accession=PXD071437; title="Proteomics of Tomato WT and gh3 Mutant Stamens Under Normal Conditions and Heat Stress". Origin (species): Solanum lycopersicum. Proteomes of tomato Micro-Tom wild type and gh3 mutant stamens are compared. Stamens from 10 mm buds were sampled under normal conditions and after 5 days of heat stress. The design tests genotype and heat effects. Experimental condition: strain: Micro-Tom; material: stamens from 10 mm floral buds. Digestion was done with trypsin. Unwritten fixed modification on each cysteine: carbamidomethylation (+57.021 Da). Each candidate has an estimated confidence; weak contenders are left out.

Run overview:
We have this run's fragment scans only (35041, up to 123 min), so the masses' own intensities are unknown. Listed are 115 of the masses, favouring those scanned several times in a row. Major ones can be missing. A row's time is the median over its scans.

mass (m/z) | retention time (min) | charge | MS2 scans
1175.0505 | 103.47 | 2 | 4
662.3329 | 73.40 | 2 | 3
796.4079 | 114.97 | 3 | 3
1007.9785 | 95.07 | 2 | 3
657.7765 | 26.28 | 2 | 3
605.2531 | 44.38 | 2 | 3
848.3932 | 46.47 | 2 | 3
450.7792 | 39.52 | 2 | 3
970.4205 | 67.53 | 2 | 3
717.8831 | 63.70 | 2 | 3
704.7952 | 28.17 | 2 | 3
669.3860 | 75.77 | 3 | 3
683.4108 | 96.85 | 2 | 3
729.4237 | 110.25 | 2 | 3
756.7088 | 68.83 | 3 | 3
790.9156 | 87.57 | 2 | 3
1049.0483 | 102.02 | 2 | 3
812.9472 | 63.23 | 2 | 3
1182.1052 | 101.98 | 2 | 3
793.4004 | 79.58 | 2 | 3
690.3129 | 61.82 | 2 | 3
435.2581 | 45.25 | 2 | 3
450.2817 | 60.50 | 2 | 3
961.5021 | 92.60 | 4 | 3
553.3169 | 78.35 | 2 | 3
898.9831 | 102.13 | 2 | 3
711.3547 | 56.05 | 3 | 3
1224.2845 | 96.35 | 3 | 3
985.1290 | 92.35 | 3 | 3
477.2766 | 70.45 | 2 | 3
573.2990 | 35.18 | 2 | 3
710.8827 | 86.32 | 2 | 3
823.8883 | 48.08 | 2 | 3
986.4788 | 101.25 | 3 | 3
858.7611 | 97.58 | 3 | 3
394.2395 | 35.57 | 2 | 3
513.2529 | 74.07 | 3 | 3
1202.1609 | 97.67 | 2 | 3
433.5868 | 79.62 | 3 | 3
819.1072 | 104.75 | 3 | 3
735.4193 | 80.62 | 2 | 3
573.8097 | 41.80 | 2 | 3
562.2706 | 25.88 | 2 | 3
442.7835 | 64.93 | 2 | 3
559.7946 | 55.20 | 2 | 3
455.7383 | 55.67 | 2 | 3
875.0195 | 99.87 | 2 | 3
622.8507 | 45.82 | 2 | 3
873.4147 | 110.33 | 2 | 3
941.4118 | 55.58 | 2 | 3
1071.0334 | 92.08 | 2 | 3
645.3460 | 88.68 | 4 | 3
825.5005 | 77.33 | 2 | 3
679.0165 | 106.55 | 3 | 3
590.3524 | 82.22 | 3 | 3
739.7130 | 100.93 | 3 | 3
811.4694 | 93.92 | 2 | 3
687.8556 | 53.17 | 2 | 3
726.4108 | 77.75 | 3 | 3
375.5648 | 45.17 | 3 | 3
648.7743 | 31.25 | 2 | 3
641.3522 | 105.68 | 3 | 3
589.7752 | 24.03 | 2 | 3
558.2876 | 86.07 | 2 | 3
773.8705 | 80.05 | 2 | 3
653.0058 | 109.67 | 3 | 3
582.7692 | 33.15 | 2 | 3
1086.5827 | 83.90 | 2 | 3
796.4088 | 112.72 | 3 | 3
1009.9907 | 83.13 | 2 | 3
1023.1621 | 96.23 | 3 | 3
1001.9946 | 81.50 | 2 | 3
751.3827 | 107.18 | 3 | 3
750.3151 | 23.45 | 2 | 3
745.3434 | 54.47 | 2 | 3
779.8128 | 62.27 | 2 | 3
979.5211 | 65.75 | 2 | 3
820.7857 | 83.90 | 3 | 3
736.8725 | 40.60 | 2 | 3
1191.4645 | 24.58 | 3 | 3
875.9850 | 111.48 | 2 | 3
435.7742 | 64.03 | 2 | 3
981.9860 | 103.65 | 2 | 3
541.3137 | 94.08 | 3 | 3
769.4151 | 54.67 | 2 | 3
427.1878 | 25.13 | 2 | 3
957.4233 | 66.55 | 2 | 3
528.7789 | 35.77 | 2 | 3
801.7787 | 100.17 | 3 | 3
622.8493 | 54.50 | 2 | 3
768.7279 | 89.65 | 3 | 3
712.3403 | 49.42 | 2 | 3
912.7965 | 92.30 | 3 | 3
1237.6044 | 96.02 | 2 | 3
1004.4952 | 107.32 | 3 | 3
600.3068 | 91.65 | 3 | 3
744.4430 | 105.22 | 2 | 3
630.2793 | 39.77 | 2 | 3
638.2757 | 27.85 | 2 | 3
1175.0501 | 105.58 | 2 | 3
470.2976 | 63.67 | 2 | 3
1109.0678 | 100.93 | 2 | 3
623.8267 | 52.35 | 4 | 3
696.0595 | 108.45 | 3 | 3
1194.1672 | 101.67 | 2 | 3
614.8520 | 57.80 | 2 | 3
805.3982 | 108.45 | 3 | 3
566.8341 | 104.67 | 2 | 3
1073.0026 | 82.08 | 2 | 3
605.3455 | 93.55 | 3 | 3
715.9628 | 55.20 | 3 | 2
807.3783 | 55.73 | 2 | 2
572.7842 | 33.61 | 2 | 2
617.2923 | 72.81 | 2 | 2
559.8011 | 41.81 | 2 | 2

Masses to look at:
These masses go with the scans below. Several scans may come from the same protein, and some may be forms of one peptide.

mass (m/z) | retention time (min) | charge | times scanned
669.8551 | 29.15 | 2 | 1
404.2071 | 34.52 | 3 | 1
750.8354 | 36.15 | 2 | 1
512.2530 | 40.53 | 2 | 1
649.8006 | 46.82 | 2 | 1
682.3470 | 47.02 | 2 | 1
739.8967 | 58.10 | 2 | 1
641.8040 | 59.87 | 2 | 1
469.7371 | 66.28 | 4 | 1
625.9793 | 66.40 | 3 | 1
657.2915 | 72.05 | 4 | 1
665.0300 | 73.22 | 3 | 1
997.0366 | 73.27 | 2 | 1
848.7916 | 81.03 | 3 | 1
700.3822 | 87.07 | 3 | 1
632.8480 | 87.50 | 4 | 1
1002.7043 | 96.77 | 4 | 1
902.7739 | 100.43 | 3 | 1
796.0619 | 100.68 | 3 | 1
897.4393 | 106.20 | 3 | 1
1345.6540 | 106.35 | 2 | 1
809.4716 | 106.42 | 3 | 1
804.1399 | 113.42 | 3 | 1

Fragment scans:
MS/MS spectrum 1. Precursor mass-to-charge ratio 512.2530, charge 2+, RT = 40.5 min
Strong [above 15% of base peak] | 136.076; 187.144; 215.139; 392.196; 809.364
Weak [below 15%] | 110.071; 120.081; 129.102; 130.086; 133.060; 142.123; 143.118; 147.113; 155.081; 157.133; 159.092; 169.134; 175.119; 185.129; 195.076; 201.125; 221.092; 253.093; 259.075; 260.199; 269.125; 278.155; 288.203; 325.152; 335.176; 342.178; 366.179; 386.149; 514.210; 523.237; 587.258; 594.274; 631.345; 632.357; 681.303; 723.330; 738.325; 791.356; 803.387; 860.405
What each peak is: y1 (147.113) | y2 (278.155) | y3 (335.176) | y4 (392.196) | y5 (523.237) | y6 (594.274) | y7 (681.303) | y8 (738.325) | y9 (809.364) | b2 (215.139) | y1-H2O (129.102) | y1-NH3 (130.086) | y9-H2O (791.356) | a2 (187.144) | internal IA-CO (157.133) | internal IA (185.129)
Peptide: TIAGSAMGGMK
Probability: 99%
Other contenders: none close

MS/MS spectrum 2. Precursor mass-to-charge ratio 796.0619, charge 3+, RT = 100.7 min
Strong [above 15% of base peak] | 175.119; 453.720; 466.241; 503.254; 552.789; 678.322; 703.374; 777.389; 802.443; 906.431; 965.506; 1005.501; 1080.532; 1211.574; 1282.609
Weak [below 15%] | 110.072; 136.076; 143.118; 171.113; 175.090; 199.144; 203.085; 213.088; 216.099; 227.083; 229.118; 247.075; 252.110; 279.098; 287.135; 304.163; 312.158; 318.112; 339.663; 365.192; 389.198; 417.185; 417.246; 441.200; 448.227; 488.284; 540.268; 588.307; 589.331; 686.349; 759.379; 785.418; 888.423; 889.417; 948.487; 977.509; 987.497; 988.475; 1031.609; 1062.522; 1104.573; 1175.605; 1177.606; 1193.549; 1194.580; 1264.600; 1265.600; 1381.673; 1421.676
What each peak is: y1 (175.119) | y2 (304.163) | y3 (417.246) | y4 (488.284) | y5 (589.331) | y6 (703.374) | y7 (802.443) | y8 (965.506) | y9 (1080.532) | y10 (1211.574) | y11 (1282.609) | y12 (1381.673) | b2 (252.110) | b3 (365.192) | b4 (466.241) | b6 (678.322) | b6(2+) (339.663) | b7 (777.389) | b7(2+) (389.198) | b8 (906.431) | b8(2+) (453.720) | b9 (1005.501) | b9(2+) (503.254) | b10 (1104.573) | b10(2+) (552.789) | b11 (1175.605) | b11(2+) (588.307) | b13 (1421.676) | y2-NH3 (287.135) | y6-NH3 (686.349) | y7-NH3 (785.418) | y8-NH3 (948.487) | y9-H2O (1062.522) | y11-H2O (1264.600) | b4-H2O (448.227) | b7-H2O (759.379) | b8-H2O (888.423) | b9-H2O (987.497) | b9-NH3 (988.475) | a9 (977.509) | internal VA-CO (143.118) | internal VA (171.113) | internal AM-CO (175.090) | internal VV (199.144) | internal AM (203.085) | internal PD (213.088) | internal NT (216.099) | internal VE (229.118) | internal MD (247.075) | internal DY (279.098) | internal PDV (312.158) | internal AMD (318.112) | internal PDVE (441.200) | internal PDVEV (540.268) | immonium H (110.072) | immonium Y (136.076) | y11-H2O+i (1265.600)
Peptide: HNITPDVEVVAMDYVNTALER
Probability: 99%
Other contenders: none close

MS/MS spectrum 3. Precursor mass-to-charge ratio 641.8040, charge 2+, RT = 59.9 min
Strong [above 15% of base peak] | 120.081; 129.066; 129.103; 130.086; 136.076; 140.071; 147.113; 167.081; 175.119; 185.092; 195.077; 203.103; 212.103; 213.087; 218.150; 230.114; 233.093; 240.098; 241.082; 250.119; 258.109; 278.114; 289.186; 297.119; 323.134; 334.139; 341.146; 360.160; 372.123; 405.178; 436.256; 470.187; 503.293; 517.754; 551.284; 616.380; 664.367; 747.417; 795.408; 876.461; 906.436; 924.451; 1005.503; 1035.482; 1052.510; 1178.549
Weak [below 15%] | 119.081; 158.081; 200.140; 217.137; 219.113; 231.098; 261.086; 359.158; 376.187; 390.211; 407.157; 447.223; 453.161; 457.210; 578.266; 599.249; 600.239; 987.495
What each peak is: y1 (147.113) | y2 (218.150) | y3 (289.186) | y4 (436.256) | y5 (551.284) | y6 (664.367) | y7 (795.408) | y8 (924.451) | y9 (1052.510) | b2 (231.098) | b3 (359.158) | y1-H2O (129.103) | y1-NH3 (130.086) | y2-H2O (200.140) | y8-H2O (906.436) | y9-NH3 (1035.482) | y9-H2O(2+) (517.754) | b2-H2O (213.087) | b3-H2O (341.146) | b4-H2O (470.187) | a2 (203.103) | internal TQ-H2O (212.103) | internal FA (219.113) | internal TQ (230.114) | internal QE-H2O (240.098) | internal QE (258.109) | internal DFA (334.139) | internal MLD (360.160) | internal LDF (376.187) | internal DFAA (405.178) | internal LDFA (447.223) | immonium F (120.081)
Peptide: ETQEMLDFAAK
Probability: 99%
Other contenders: none close

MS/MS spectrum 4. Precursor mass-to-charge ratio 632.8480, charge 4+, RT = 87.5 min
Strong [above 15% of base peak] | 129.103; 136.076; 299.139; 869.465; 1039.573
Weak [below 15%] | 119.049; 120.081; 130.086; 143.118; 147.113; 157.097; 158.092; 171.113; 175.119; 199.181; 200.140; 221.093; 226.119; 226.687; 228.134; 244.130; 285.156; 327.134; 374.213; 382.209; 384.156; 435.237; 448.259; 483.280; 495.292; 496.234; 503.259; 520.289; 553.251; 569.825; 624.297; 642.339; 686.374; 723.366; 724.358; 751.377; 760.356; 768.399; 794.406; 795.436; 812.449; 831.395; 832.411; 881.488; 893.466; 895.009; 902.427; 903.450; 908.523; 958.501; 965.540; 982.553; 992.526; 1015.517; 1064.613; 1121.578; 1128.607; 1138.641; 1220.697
What each peak is: y1 (147.113) | y4 (448.259) | y6 (642.339) | y8 (812.449) | y9 (869.465) | y9(2+) (435.237) | y10 (982.553) | y11 (1039.573) | y11(2+) (520.289) | y12 (1138.641) | y12(2+) (569.825) | y19(2+) (895.009) | b2 (327.134) | b3 (384.156) | y1-H2O (129.103) | y1-NH3 (130.086) | a2 (299.139) | internal GL-CO (143.118) | internal GV (157.097) | internal GL (171.113) | internal LN-CO (200.140) | internal YG (221.093) | internal LN (228.134) | internal DK (244.130) | internal GLN (285.156) | internal PGLN (382.209) | internal PGLNI (495.292) | immonium Y (136.076)
Peptide: YYGLDKPGLNIGVVGLGGLGHMAVK
Probability: 99%
Other contenders: none close
Apparently also in the isolation window: GGQNGIQLLLAAEQEAQR (3+), giving y1 (175.119) | y3 (374.213) | y4 (503.259) | y6 (760.356) | b8 (768.399) | y7 (831.395) | b9 (881.488) | y8 (902.427) | y9 (1015.517) | y10 (1128.607)

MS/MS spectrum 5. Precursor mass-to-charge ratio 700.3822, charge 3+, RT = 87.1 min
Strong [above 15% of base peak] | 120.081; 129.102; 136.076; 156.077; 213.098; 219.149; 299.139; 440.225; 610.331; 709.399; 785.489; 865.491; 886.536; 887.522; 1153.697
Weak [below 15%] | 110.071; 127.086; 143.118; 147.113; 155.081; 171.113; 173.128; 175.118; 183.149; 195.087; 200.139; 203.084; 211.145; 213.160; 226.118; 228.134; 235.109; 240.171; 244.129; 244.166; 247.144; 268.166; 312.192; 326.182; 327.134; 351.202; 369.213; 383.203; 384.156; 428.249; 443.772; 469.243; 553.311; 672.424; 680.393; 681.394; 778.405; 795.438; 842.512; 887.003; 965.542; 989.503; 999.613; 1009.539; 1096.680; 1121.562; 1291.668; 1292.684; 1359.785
Compared with scan 4, the neutral mass is about 429.24 Da lighter. The peaks in common include scan 4's b2 and b3. Shifted by that mass: that scan's y6 to 213.098 (y2 here), y8 to 383.203 (y4 here), y9 to 440.225 (y5 here), y10 to 553.311 (y6 here), y11 to 610.331 (y7 here).
What each peak is: y1 (156.077) | y2 (213.098) | y3 (326.182) | y4 (383.203) | y5 (440.225) | y6 (553.311) | y7 (610.331) | y8 (709.399) | y10 (865.491) | y15 (1359.785) | y15(2+) (680.393) | y19(2+) (887.003) | b2 (327.134) | b3 (384.156) | b10 (1121.562) | b12 (1291.668) | y2-H2O (195.087) | b9-H2O (989.503) | a2 (299.139) | internal PG-CO (127.086) | internal GL-CO (143.118) | internal PG (155.081) | internal GL (171.113) | internal LN-CO (200.139) | internal LN (228.134) | internal DK (244.129) | internal PGL (268.166) | immonium H (110.071) | immonium Y (136.076)
Peptide: YYGLDKPGLNIGVVGLGGLGH
Probability: 99%
Other contenders: none close

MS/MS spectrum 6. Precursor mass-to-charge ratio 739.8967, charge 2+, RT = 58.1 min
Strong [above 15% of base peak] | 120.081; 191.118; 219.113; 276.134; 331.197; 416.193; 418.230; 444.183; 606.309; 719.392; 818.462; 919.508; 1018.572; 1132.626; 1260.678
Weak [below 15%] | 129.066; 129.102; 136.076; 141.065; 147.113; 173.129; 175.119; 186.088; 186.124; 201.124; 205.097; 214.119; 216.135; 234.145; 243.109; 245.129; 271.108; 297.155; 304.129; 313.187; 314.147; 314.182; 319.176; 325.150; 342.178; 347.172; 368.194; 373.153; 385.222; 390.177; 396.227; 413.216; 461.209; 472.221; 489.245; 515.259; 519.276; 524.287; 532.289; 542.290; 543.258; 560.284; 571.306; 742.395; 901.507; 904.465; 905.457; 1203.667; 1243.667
What each peak is: y1 (147.113) | y2 (234.145) | y3 (331.197) | y4 (418.230) | y5 (519.276) | y6 (606.309) | y7 (719.392) | y8 (818.462) | y9 (919.508) | y10 (1018.572) | y11 (1132.626) | y12 (1203.667) | y13 (1260.678) | b2 (219.113) | b3 (276.134) | b4 (347.172) | b5 (461.209) | b6 (560.284) | y1-H2O (129.102) | y2-H2O (216.135) | y3-H2O (313.187) | y9-H2O (901.507) | b5-NH3 (444.183) | b6-NH3 (543.258) | b8-H2O (742.395) | a2 (191.118) | a4 (319.176) | a6 (532.289) | internal GA (129.066) | internal VT-CO (173.129) | internal AN (186.088) | internal NV-CO (186.124) | internal VT (201.124) | internal FG (205.097) | internal NV (214.119) | internal GAN (243.109) | internal GANV (342.178) | internal FGAN (390.177) | immonium F (120.081)
Peptide: AFGANVTVISTSPSK
Probability: 99%
Other contenders: none close

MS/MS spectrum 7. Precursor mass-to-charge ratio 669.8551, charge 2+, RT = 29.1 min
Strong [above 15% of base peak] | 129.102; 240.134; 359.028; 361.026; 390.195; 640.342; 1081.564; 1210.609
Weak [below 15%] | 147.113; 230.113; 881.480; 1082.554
What each peak is: y1 (147.113) | y4 (390.195) | y6 (640.342) | y8 (881.480) | y10 (1081.564) | y11 (1210.609) | y1-H2O (129.102) | b2-H2O (240.134)
Peptide: KEEALQHLGADK
Probability: 99%
Other contenders: none close

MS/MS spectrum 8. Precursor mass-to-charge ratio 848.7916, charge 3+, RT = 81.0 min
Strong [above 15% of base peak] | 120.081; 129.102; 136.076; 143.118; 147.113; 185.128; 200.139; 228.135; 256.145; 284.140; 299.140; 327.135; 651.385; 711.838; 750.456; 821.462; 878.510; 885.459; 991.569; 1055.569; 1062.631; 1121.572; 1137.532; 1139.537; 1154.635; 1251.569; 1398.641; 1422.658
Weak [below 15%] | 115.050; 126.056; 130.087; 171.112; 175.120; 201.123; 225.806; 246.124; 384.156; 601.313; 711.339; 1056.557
Relative to scan 4, the neutral mass is about 15.99 Da heavier. Recurring here: that scan's b2, b3 and y1. Moved by the same mass: scan 4's y9 to 885.459, y11 to 1055.569, y12 to 1154.635.
What each peak is: y1 (147.113) | y5 (601.313) | y9 (885.459) | y11 (1055.569) | y12 (1154.635) | b2 (327.135) | b3 (384.156) | b10 (1121.572) | y1-H2O (129.102) | y1-NH3 (130.087) | y11-CH4SO (991.569) | b16-H2O(2+) (821.462) | a2 (299.140) | internal GLG (228.135) | immonium Y (136.076)
Peptide: YYGLDKPGLNIGVVGLGGLGHM(ox)AVK
Probability: 90%
Other contenders: none close

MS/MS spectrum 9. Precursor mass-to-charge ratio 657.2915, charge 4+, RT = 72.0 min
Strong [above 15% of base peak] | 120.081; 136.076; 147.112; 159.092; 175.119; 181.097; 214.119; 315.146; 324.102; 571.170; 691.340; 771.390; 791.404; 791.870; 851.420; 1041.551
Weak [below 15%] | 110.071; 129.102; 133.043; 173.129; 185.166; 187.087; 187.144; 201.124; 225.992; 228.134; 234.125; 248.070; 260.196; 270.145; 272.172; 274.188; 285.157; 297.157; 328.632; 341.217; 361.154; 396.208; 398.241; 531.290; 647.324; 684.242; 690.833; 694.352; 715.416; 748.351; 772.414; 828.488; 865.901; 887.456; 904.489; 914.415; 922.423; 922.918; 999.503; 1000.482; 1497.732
What each peak is: no assignments
Peptide: no confident match

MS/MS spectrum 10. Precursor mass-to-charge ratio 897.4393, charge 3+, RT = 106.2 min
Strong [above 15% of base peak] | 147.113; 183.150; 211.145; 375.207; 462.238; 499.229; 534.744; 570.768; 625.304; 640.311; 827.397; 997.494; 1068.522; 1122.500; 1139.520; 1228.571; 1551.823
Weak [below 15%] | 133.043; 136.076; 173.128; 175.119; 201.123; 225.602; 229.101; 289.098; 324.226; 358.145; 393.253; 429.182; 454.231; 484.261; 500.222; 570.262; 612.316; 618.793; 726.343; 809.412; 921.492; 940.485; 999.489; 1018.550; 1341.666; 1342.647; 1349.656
What each peak is: y1 (147.113) | y3 (375.207) | y4 (462.238) | y5 (625.304) | y6 (726.343) | y7 (827.397) | y8 (940.485) | y9 (997.494) | y11 (1228.571) | y12 (1341.666) | b5 (640.311) | b10 (1139.520) | b12 (1349.656) | b10-NH3 (1122.500) | a5 (612.316) | internal LP-CO (183.150) | internal LP (211.145) | internal PM (229.101) | internal CAG (289.098) | internal PLL (324.226) | internal PME (358.145) | internal PMEA (429.182) | internal PENL (454.231) | internal PLLC (484.261) | immonium C(cam) (133.043) | immonium Y (136.076)
Peptide: WPENLPMEAAPLLCAGITTYSPMK
Probability: 99%
Other contenders: none close

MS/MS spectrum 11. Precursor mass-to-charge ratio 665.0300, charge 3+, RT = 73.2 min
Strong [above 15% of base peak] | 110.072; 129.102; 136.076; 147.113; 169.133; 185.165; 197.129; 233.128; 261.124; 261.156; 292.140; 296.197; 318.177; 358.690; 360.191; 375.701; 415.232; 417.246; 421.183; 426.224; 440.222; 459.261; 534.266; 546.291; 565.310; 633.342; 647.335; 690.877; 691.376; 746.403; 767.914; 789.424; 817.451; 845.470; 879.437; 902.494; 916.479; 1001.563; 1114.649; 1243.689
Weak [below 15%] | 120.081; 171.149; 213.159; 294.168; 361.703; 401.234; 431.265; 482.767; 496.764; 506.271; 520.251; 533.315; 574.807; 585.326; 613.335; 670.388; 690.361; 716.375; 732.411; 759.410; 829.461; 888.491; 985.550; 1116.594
What each peak is: y1 (147.113) | y2 (261.156) | y3 (318.177) | y4 (417.246) | y5 (546.291) | y6 (647.335) | y7 (746.403) | y8 (845.470) | y9 (902.494) | y10 (1001.563) | y11 (1114.649) | y12 (1243.689) | y13(2+) (690.877) | y15(2+) (767.914) | y16(2+) (817.451) | b2 (261.124) | b3 (360.191) | b4 (459.261) | b6 (613.335) | b7(2+) (375.701) | b8 (879.437) | b8(2+) (440.222) | b9(2+) (496.764) | b11(2+) (574.807) | y1-H2O (129.102) | a2 (233.128) | a4 (431.265) | internal PV-CO (169.133) | internal IV-CO (185.165) | internal PV (197.129) | internal IV (213.159) | internal PGH (292.140) | internal PVV (296.197) | internal PGHE (421.183) | internal PGHEI (534.266) | immonium H (110.072) | immonium Y (136.076) | y13(2+)+i (691.376)
Peptide: YPVVPGHEIVGVVTEVGNK
Probability: 99%
Other contenders: none close

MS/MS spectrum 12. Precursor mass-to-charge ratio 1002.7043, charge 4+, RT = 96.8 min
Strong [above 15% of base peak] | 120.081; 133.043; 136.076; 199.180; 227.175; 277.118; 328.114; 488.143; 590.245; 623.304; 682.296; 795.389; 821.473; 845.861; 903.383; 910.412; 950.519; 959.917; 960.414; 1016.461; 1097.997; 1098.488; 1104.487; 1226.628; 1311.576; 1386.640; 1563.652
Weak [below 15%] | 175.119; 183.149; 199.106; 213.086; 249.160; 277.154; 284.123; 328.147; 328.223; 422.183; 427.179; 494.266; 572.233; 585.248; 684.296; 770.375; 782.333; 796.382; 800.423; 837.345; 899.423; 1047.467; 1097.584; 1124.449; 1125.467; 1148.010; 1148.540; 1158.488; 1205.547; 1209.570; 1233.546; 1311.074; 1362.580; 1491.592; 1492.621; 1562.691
What each peak is: no assignments
Peptide: unassigned

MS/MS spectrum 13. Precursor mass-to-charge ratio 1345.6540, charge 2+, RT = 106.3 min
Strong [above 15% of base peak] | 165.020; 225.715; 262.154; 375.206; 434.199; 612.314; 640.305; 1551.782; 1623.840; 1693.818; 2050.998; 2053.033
What each peak is: y3 (375.206) | y14 (1551.782) | y19 (2050.998) | b5 (640.305) | b15 (1693.818) | a5 (612.314)
Peptide: WPENLPMEAAPLLCAGITTYSPMK
Probability: 60%
Other contenders: none close

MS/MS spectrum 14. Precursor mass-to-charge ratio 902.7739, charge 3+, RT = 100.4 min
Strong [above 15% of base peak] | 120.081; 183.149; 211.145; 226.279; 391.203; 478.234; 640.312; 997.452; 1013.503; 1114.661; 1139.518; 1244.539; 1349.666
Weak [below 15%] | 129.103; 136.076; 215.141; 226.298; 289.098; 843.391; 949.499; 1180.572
Compared with scan 10, this peptide measures about 16.00 Da heavier. Shared peaks include scan 10's b5, b10 and b12. Moved by the same mass: that scan's y3 to 391.203, y4 to 478.234, y7 to 843.391, y9 to 1013.503.
What each peak is: y3 (391.203) | y4 (478.234) | y7 (843.391) | y9 (1013.503) | b5 (640.312) | b8 (997.452) | b10 (1139.518) | b12 (1349.666) | y1-H2O (129.103) | y9-CH4SO (949.499) | y11-CH4SO (1180.572) | internal LP-CO (183.149) | internal LP (211.145) | internal IT (215.141) | internal CAG (289.098) | immonium Y (136.076)
Peptide: WPENLPMEAAPLLCAGITTYSPM(ox)K
Probability: 90%
Other contenders: none close

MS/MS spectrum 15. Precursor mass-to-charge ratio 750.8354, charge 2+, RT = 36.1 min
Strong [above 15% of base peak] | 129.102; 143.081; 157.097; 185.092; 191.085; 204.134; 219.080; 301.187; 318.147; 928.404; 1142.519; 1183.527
What each peak is: y2 (204.134) | y3 (301.187) | y12 (1183.527) | b2 (219.080) | b3 (318.147) | y1-H2O (129.102) | a2 (191.085) | internal VG (157.097)
Peptide: SMVGSDSSATNYPGK
Probability: 90%
Other contenders: none close

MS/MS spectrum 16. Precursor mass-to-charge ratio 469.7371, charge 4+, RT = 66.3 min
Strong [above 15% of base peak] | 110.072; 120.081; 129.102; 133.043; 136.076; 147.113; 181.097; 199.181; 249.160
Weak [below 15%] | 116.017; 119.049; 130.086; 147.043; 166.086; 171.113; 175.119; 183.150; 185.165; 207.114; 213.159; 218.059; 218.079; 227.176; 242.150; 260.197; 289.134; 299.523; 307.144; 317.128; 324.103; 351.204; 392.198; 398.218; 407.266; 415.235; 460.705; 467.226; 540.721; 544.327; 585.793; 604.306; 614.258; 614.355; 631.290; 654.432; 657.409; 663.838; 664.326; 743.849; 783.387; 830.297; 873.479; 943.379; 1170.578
What each peak is: y1 (147.113) | y2 (260.197) | y3 (407.266) | y4 (544.327) | y5 (657.409) | y7 (873.479) | y9 (1170.578) | y9(2+) (585.793) | y11(2+) (663.838) | y12(2+) (743.849) | b2 (227.176) | y1-H2O (129.102) | y1-NH3 (130.086) | a2 (199.181) | internal CG (218.059) | internal CGV (317.128) | internal YC (324.103) | internal LHF (398.218) | internal HTDL (467.226) | immonium H (110.072) | immonium F (120.081) | immonium C(cam) (133.043) | immonium Y (136.076)
Peptide: ILYCGVCHTDLHFLK
Probability: 99%
Other contenders: none close

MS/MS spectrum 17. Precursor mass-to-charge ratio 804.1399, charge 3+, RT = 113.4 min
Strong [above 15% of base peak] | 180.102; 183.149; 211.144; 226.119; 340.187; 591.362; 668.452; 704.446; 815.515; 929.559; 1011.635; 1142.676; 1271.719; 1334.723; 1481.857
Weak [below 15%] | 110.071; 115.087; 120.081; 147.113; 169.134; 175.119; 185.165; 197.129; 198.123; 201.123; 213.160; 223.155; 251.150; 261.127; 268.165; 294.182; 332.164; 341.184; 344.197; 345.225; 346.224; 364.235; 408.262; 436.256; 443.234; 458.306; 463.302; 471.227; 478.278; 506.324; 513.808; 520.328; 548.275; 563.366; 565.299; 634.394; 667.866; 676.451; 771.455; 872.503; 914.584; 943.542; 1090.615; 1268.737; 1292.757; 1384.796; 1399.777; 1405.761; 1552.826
What each peak is: y1 (175.119) | y3 (345.225) | y4 (458.306) | y6 (668.452) | y7 (815.515) | y7(2+) (408.262) | y8 (914.584) | y9 (1011.635) | y9(2+) (506.324) | y10 (1142.676) | y11 (1271.719) | y12 (1384.796) | y13 (1481.857) | b2 (251.150) | b3 (364.235) | b4 (463.302) | b5 (520.328) | b6 (591.362) | b7 (704.446) | b9 (929.559) | b10(2+) (513.808) | b12 (1268.737) | b13 (1399.777) | b3-H2O (346.224) | a2 (223.155) | a6 (563.366) | a7 (676.451) | internal PV-CO (169.134) | internal IP-CO (183.149) | internal IV-CO (185.165) | internal PV (197.129) | internal PQ-CO (198.123) | internal IP (211.144) | internal IV (213.160) | internal PQ (226.119) | internal PLE (340.187) | internal PVF (344.197) | internal IPQP (436.256) | internal PLEM (471.227) | internal PQPLE (565.299) | immonium H (110.071) | immonium F (120.081)
Peptide: HIIVGAIPQPLEMPVFPLILGR
Probability: 99%
Other contenders: none close

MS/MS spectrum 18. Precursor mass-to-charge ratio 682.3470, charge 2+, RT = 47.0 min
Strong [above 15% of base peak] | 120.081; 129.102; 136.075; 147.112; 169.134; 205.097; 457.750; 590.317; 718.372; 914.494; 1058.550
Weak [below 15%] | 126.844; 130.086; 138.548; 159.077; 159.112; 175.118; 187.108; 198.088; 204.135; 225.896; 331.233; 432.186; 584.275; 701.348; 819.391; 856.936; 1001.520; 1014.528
What each peak is: y1 (147.112) | y3 (331.233) | y6 (590.317) | y7 (718.372) | y9 (914.494) | y9(2+) (457.750) | y10 (1001.520) | y11 (1058.550) | b2 (205.097) | y1-H2O (129.102) | y1-NH3 (130.086) | y7-NH3 (701.348) | b5-H2O (432.186) | internal GT (159.077) | immonium F (120.081)
Peptide: FGTGSPVQGSDALK
Probability: 99%
Other contenders: none close

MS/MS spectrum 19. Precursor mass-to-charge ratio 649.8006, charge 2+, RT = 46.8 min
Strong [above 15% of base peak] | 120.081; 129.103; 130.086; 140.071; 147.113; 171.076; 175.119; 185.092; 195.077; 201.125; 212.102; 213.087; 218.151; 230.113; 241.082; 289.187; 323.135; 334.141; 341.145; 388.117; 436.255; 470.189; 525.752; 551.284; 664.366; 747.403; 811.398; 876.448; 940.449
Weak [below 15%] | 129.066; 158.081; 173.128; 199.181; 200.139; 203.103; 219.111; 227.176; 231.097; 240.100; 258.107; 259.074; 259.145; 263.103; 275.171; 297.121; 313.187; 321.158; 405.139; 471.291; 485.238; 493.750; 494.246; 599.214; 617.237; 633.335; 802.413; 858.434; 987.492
Compared with scan 3, this peptide measures about 15.99 Da heavier. The peaks in common include that scan's b2, y1, y2, y3, y4, y5 and y6. Moved by the same mass: that scan's y7 to 811.398, y8 to 940.449.
What each peak is: y1 (147.113) | y2 (218.151) | y3 (289.187) | y4 (436.255) | y5 (551.284) | y6 (664.366) | y7 (811.398) | y8 (940.449) | b2 (231.097) | y1-H2O (129.103) | y1-NH3 (130.086) | y2-H2O (200.139) | y2-NH3 (201.125) | y7-CH4SO (747.403) | y8-CH4SO (876.448) | y9-H2O(2+) (525.752) | b2-H2O (213.087) | b3-H2O (341.145) | b4-H2O (470.189) | a2 (203.103) | internal TQ-H2O (212.102) | internal FA (219.111) | internal TQ (230.113) | internal QE-H2O (240.100) | internal QE (258.107) | internal DF (263.103) | internal DFA (334.141) | immonium F (120.081)
Peptide: ETQEM(ox)LDFAAK
Probability: 99%
Other contenders: none close

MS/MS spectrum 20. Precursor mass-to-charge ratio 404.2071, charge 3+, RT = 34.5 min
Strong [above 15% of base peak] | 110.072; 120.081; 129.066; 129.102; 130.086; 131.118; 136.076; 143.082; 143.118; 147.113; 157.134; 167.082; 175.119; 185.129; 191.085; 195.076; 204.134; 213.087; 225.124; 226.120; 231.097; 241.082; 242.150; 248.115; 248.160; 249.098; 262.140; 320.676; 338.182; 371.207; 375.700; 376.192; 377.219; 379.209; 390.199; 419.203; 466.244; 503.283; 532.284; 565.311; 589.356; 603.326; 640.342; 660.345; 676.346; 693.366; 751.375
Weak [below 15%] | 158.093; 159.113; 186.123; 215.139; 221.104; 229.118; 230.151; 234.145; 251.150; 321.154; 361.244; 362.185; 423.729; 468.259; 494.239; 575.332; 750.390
Against scan 7, this peptide measures about 128.10 Da lighter. The peaks in common include that scan's y1, y4 and y6.
What each peak is: y1 (147.113) | y2 (262.140) | y4 (390.199) | y5 (503.283) | y6 (640.342) | y6(2+) (320.676) | y1-H2O (129.102) | y1-NH3 (130.086) | y7-H2O (750.390) | y7-NH3 (751.375) | y7-H2O(2+) (375.700) | y7-NH3(2+) (376.192) | y10-H2O(2+) (532.284) | b2-H2O (241.082) | a2 (231.097) | internal LGA (242.150) | internal LQH (379.209) | immonium H (110.072)
Peptide: EEALQHLGADK
Probability: 99%
Other contenders: none close

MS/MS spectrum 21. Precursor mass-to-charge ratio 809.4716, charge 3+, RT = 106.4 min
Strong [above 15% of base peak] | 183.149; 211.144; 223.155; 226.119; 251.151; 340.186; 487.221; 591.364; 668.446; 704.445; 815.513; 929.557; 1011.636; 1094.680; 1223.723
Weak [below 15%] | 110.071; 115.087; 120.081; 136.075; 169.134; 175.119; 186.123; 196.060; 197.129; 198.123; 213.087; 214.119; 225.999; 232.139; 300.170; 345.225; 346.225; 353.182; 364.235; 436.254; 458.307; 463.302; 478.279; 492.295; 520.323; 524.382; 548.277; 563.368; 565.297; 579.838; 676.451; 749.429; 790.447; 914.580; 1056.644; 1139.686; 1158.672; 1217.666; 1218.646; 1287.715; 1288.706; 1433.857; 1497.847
Compared with scan 17, this peptide measures about 16.00 Da heavier. Recurring here: that scan's b9, y1, y3, y4, y6, y7, y8 and y9. Moved by the same mass: scan 17's y10 to 1158.672, y11 to 1287.715, y13 to 1497.847.
What each peak is: y1 (175.119) | y2 (232.139) | y3 (345.225) | y4 (458.307) | y6 (668.446) | y7 (815.513) | y8 (914.580) | y9 (1011.636) | y10 (1158.672) | y10(2+) (579.838) | y11 (1287.715) | y13 (1497.847) | y13(2+) (749.429) | b2 (251.151) | b3 (364.235) | b4 (463.302) | b5 (520.323) | b6 (591.364) | b7 (704.445) | b9 (929.557) | b11 (1139.686) | y13-CH4SO (1433.857) | b3-H2O (346.225) | a2 (223.155) | a6 (563.368) | a7 (676.451) | internal PV-CO (169.134) | internal IP-CO (183.149) | internal PV (197.129) | internal PQ-CO (198.123) | internal IP (211.144) | internal PQ (226.119) | internal PLE (340.186) | internal IPQP (436.254) | internal PLEM(ox) (487.221) | internal PQPLE (565.297) | immonium H (110.071) | immonium F (120.081)
Peptide: HIIVGAIPQPLEM(ox)PVFPLILGR
Probability: 99%
Other contenders: none close

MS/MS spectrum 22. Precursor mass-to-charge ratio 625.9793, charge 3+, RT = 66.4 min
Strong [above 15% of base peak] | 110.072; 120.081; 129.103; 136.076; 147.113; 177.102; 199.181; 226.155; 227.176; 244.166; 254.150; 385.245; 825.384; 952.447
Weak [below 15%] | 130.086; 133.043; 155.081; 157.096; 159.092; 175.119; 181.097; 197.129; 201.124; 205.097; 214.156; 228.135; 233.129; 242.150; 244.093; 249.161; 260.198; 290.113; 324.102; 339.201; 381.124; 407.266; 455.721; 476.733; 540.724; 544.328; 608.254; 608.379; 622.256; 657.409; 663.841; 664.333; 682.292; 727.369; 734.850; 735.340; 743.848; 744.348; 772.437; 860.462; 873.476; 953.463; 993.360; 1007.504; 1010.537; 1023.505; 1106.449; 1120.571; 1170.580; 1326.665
The same neutral mass as scan 16, in a different charge state and at about the same time. Shared peaks include that scan's y2, y3, y4, y5, y7, y9, y11(2+) and y12(2+).
What each peak is: y1 (147.113) | y2 (260.198) | y3 (407.266) | y4 (544.328) | y5 (657.409) | y6 (772.437) | y7 (873.476) | y8 (1010.537) | y9 (1170.580) | y11 (1326.665) | y11(2+) (663.841) | y12(2+) (743.848) | y13(2+) (825.384) | b2 (227.176) | b12(2+) (735.340) | y1-H2O (129.103) | y1-NH3 (130.086) | y12-H2O(2+) (734.850) | a2 (199.181) | internal GV (157.096) | internal YC (324.102) | internal YCG (381.124) | immonium H (110.072) | immonium F (120.081) | immonium C(cam) (133.043) | immonium Y (136.076) | y12(2+)+i (744.348)
Peptide: ILYCGVCHTDLHFLK
Probability: 99%
Other contenders: none close

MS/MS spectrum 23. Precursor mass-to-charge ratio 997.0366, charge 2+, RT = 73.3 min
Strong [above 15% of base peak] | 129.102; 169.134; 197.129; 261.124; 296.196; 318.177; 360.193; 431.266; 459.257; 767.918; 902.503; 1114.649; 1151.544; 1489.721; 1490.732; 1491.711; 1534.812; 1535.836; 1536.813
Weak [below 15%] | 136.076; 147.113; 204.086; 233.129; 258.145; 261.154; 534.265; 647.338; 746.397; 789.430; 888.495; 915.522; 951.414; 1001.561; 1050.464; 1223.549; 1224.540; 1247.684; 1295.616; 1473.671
Same neutral mass as scan 11, in a different charge state and at about the same time. Shared peaks include that scan's y2, y3, y6, y7, y9, y10, y11 and y15(2+).
What each peak is: y1 (147.113) | y2 (261.154) | y3 (318.177) | y6 (647.338) | y7 (746.397) | y9 (902.503) | y10 (1001.561) | y11 (1114.649) | y15 (1534.812) | y15(2+) (767.918) | y18(2+) (915.522) | b2 (261.124) | b3 (360.193) | b4 (459.257) | b12 (1247.684) | y1-H2O (129.102) | a2 (233.129) | a4 (431.266) | internal PV-CO (169.134) | internal PV (197.129) | internal PVV (296.196) | internal PGHEI (534.265) | immonium Y (136.076)
Peptide: YPVVPGHEIVGVVTEVGNK
Probability: 99%
Other contenders: none close

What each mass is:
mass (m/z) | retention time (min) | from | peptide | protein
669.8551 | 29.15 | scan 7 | KEEALQHLGADK | Enoyl reductase (ER) domain-containing protein (A0A3Q7IRF9)
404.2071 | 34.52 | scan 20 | EEALQHLGADK | Enoyl reductase (ER) domain-containing protein (A0A3Q7IRF9)
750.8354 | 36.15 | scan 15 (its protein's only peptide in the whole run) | SMVGSDSSATNYPGK | Phosphoglycerate mutase-like protein 1 (A0A3Q7G5N2) (rests on one peptide)
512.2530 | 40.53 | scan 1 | TIAGSAMGGMK | Enoyl reductase (ER) domain-containing protein (A0A3Q7IRF9)
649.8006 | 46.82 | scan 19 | ETQEM(ox)LDFAAK | Enoyl reductase (ER) domain-containing protein (A0A3Q7IRF9)
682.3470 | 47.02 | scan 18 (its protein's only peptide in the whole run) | FGTGSPVQGSDALK | THO1-MOS11 C-terminal domain-containing protein (A0A3Q7IP73) (rests on one peptide)
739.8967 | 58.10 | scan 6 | AFGANVTVISTSPSK | Enoyl reductase (ER) domain-containing protein (A0A3Q7IRF9)
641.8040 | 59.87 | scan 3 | ETQEMLDFAAK | Enoyl reductase (ER) domain-containing protein (A0A3Q7IRF9)
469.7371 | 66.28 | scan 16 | ILYCGVCHTDLHFLK | Enoyl reductase (ER) domain-containing protein (A0A3Q7IRF9)
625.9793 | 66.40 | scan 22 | ILYCGVCHTDLHFLK | Enoyl reductase (ER) domain-containing protein (A0A3Q7IRF9)
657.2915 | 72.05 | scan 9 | unknown | -
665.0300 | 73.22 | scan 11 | YPVVPGHEIVGVVTEVGNK | Enoyl reductase (ER) domain-containing protein (A0A3Q7IRF9)
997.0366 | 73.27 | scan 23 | YPVVPGHEIVGVVTEVGNK | Enoyl reductase (ER) domain-containing protein (A0A3Q7IRF9)
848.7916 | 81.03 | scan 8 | YYGLDKPGLNIGVVGLGGLGHM(ox)AVK | Enoyl reductase (ER) domain-containing protein (A0A3Q7IRF9)
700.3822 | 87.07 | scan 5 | YYGLDKPGLNIGVVGLGGLGH | Enoyl reductase (ER) domain-containing protein (A0A3Q7IRF9)
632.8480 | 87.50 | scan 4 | YYGLDKPGLNIGVVGLGGLGHMAVK | Enoyl reductase (ER) domain-containing protein (A0A3Q7IRF9)
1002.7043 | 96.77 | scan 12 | unknown | -
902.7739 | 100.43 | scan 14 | WPENLPMEAAPLLCAGITTYSPM(ox)K | Enoyl reductase (ER) domain-containing protein (A0A3Q7IRF9)
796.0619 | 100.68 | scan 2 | HNITPDVEVVAMDYVNTALER | Enoyl reductase (ER) domain-containing protein (A0A3Q7IRF9)
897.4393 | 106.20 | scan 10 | WPENLPMEAAPLLCAGITTYSPMK | Enoyl reductase (ER) domain-containing protein (A0A3Q7IRF9)
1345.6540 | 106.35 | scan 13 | WPENLPMEAAPLLCAGITTYSPMK (uncertain) | Enoyl reductase (ER) domain-containing protein (A0A3Q7IRF9), if the peptide is right
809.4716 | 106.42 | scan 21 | HIIVGAIPQPLEM(ox)PVFPLILGR | Enoyl reductase (ER) domain-containing protein (A0A3Q7IRF9)
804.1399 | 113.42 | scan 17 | HIIVGAIPQPLEMPVFPLILGR | Enoyl reductase (ER) domain-containing protein (A0A3Q7IRF9)

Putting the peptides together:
- Scans 1, 2, 3, 4, 5, 6, 7, 8, 10, 11, 14, 16, 17, 19, 20, 21, 22 and 23: 12 peptides of Enoyl reductase (ER) domain-containing protein (A0A3Q7IRF9). These scans cover residues 307-317, 668-682, 690-708, 776-824, 828-854, 897-918, 920-930 and 942-962 of its 1036 residues. Scan 13 may belong here too.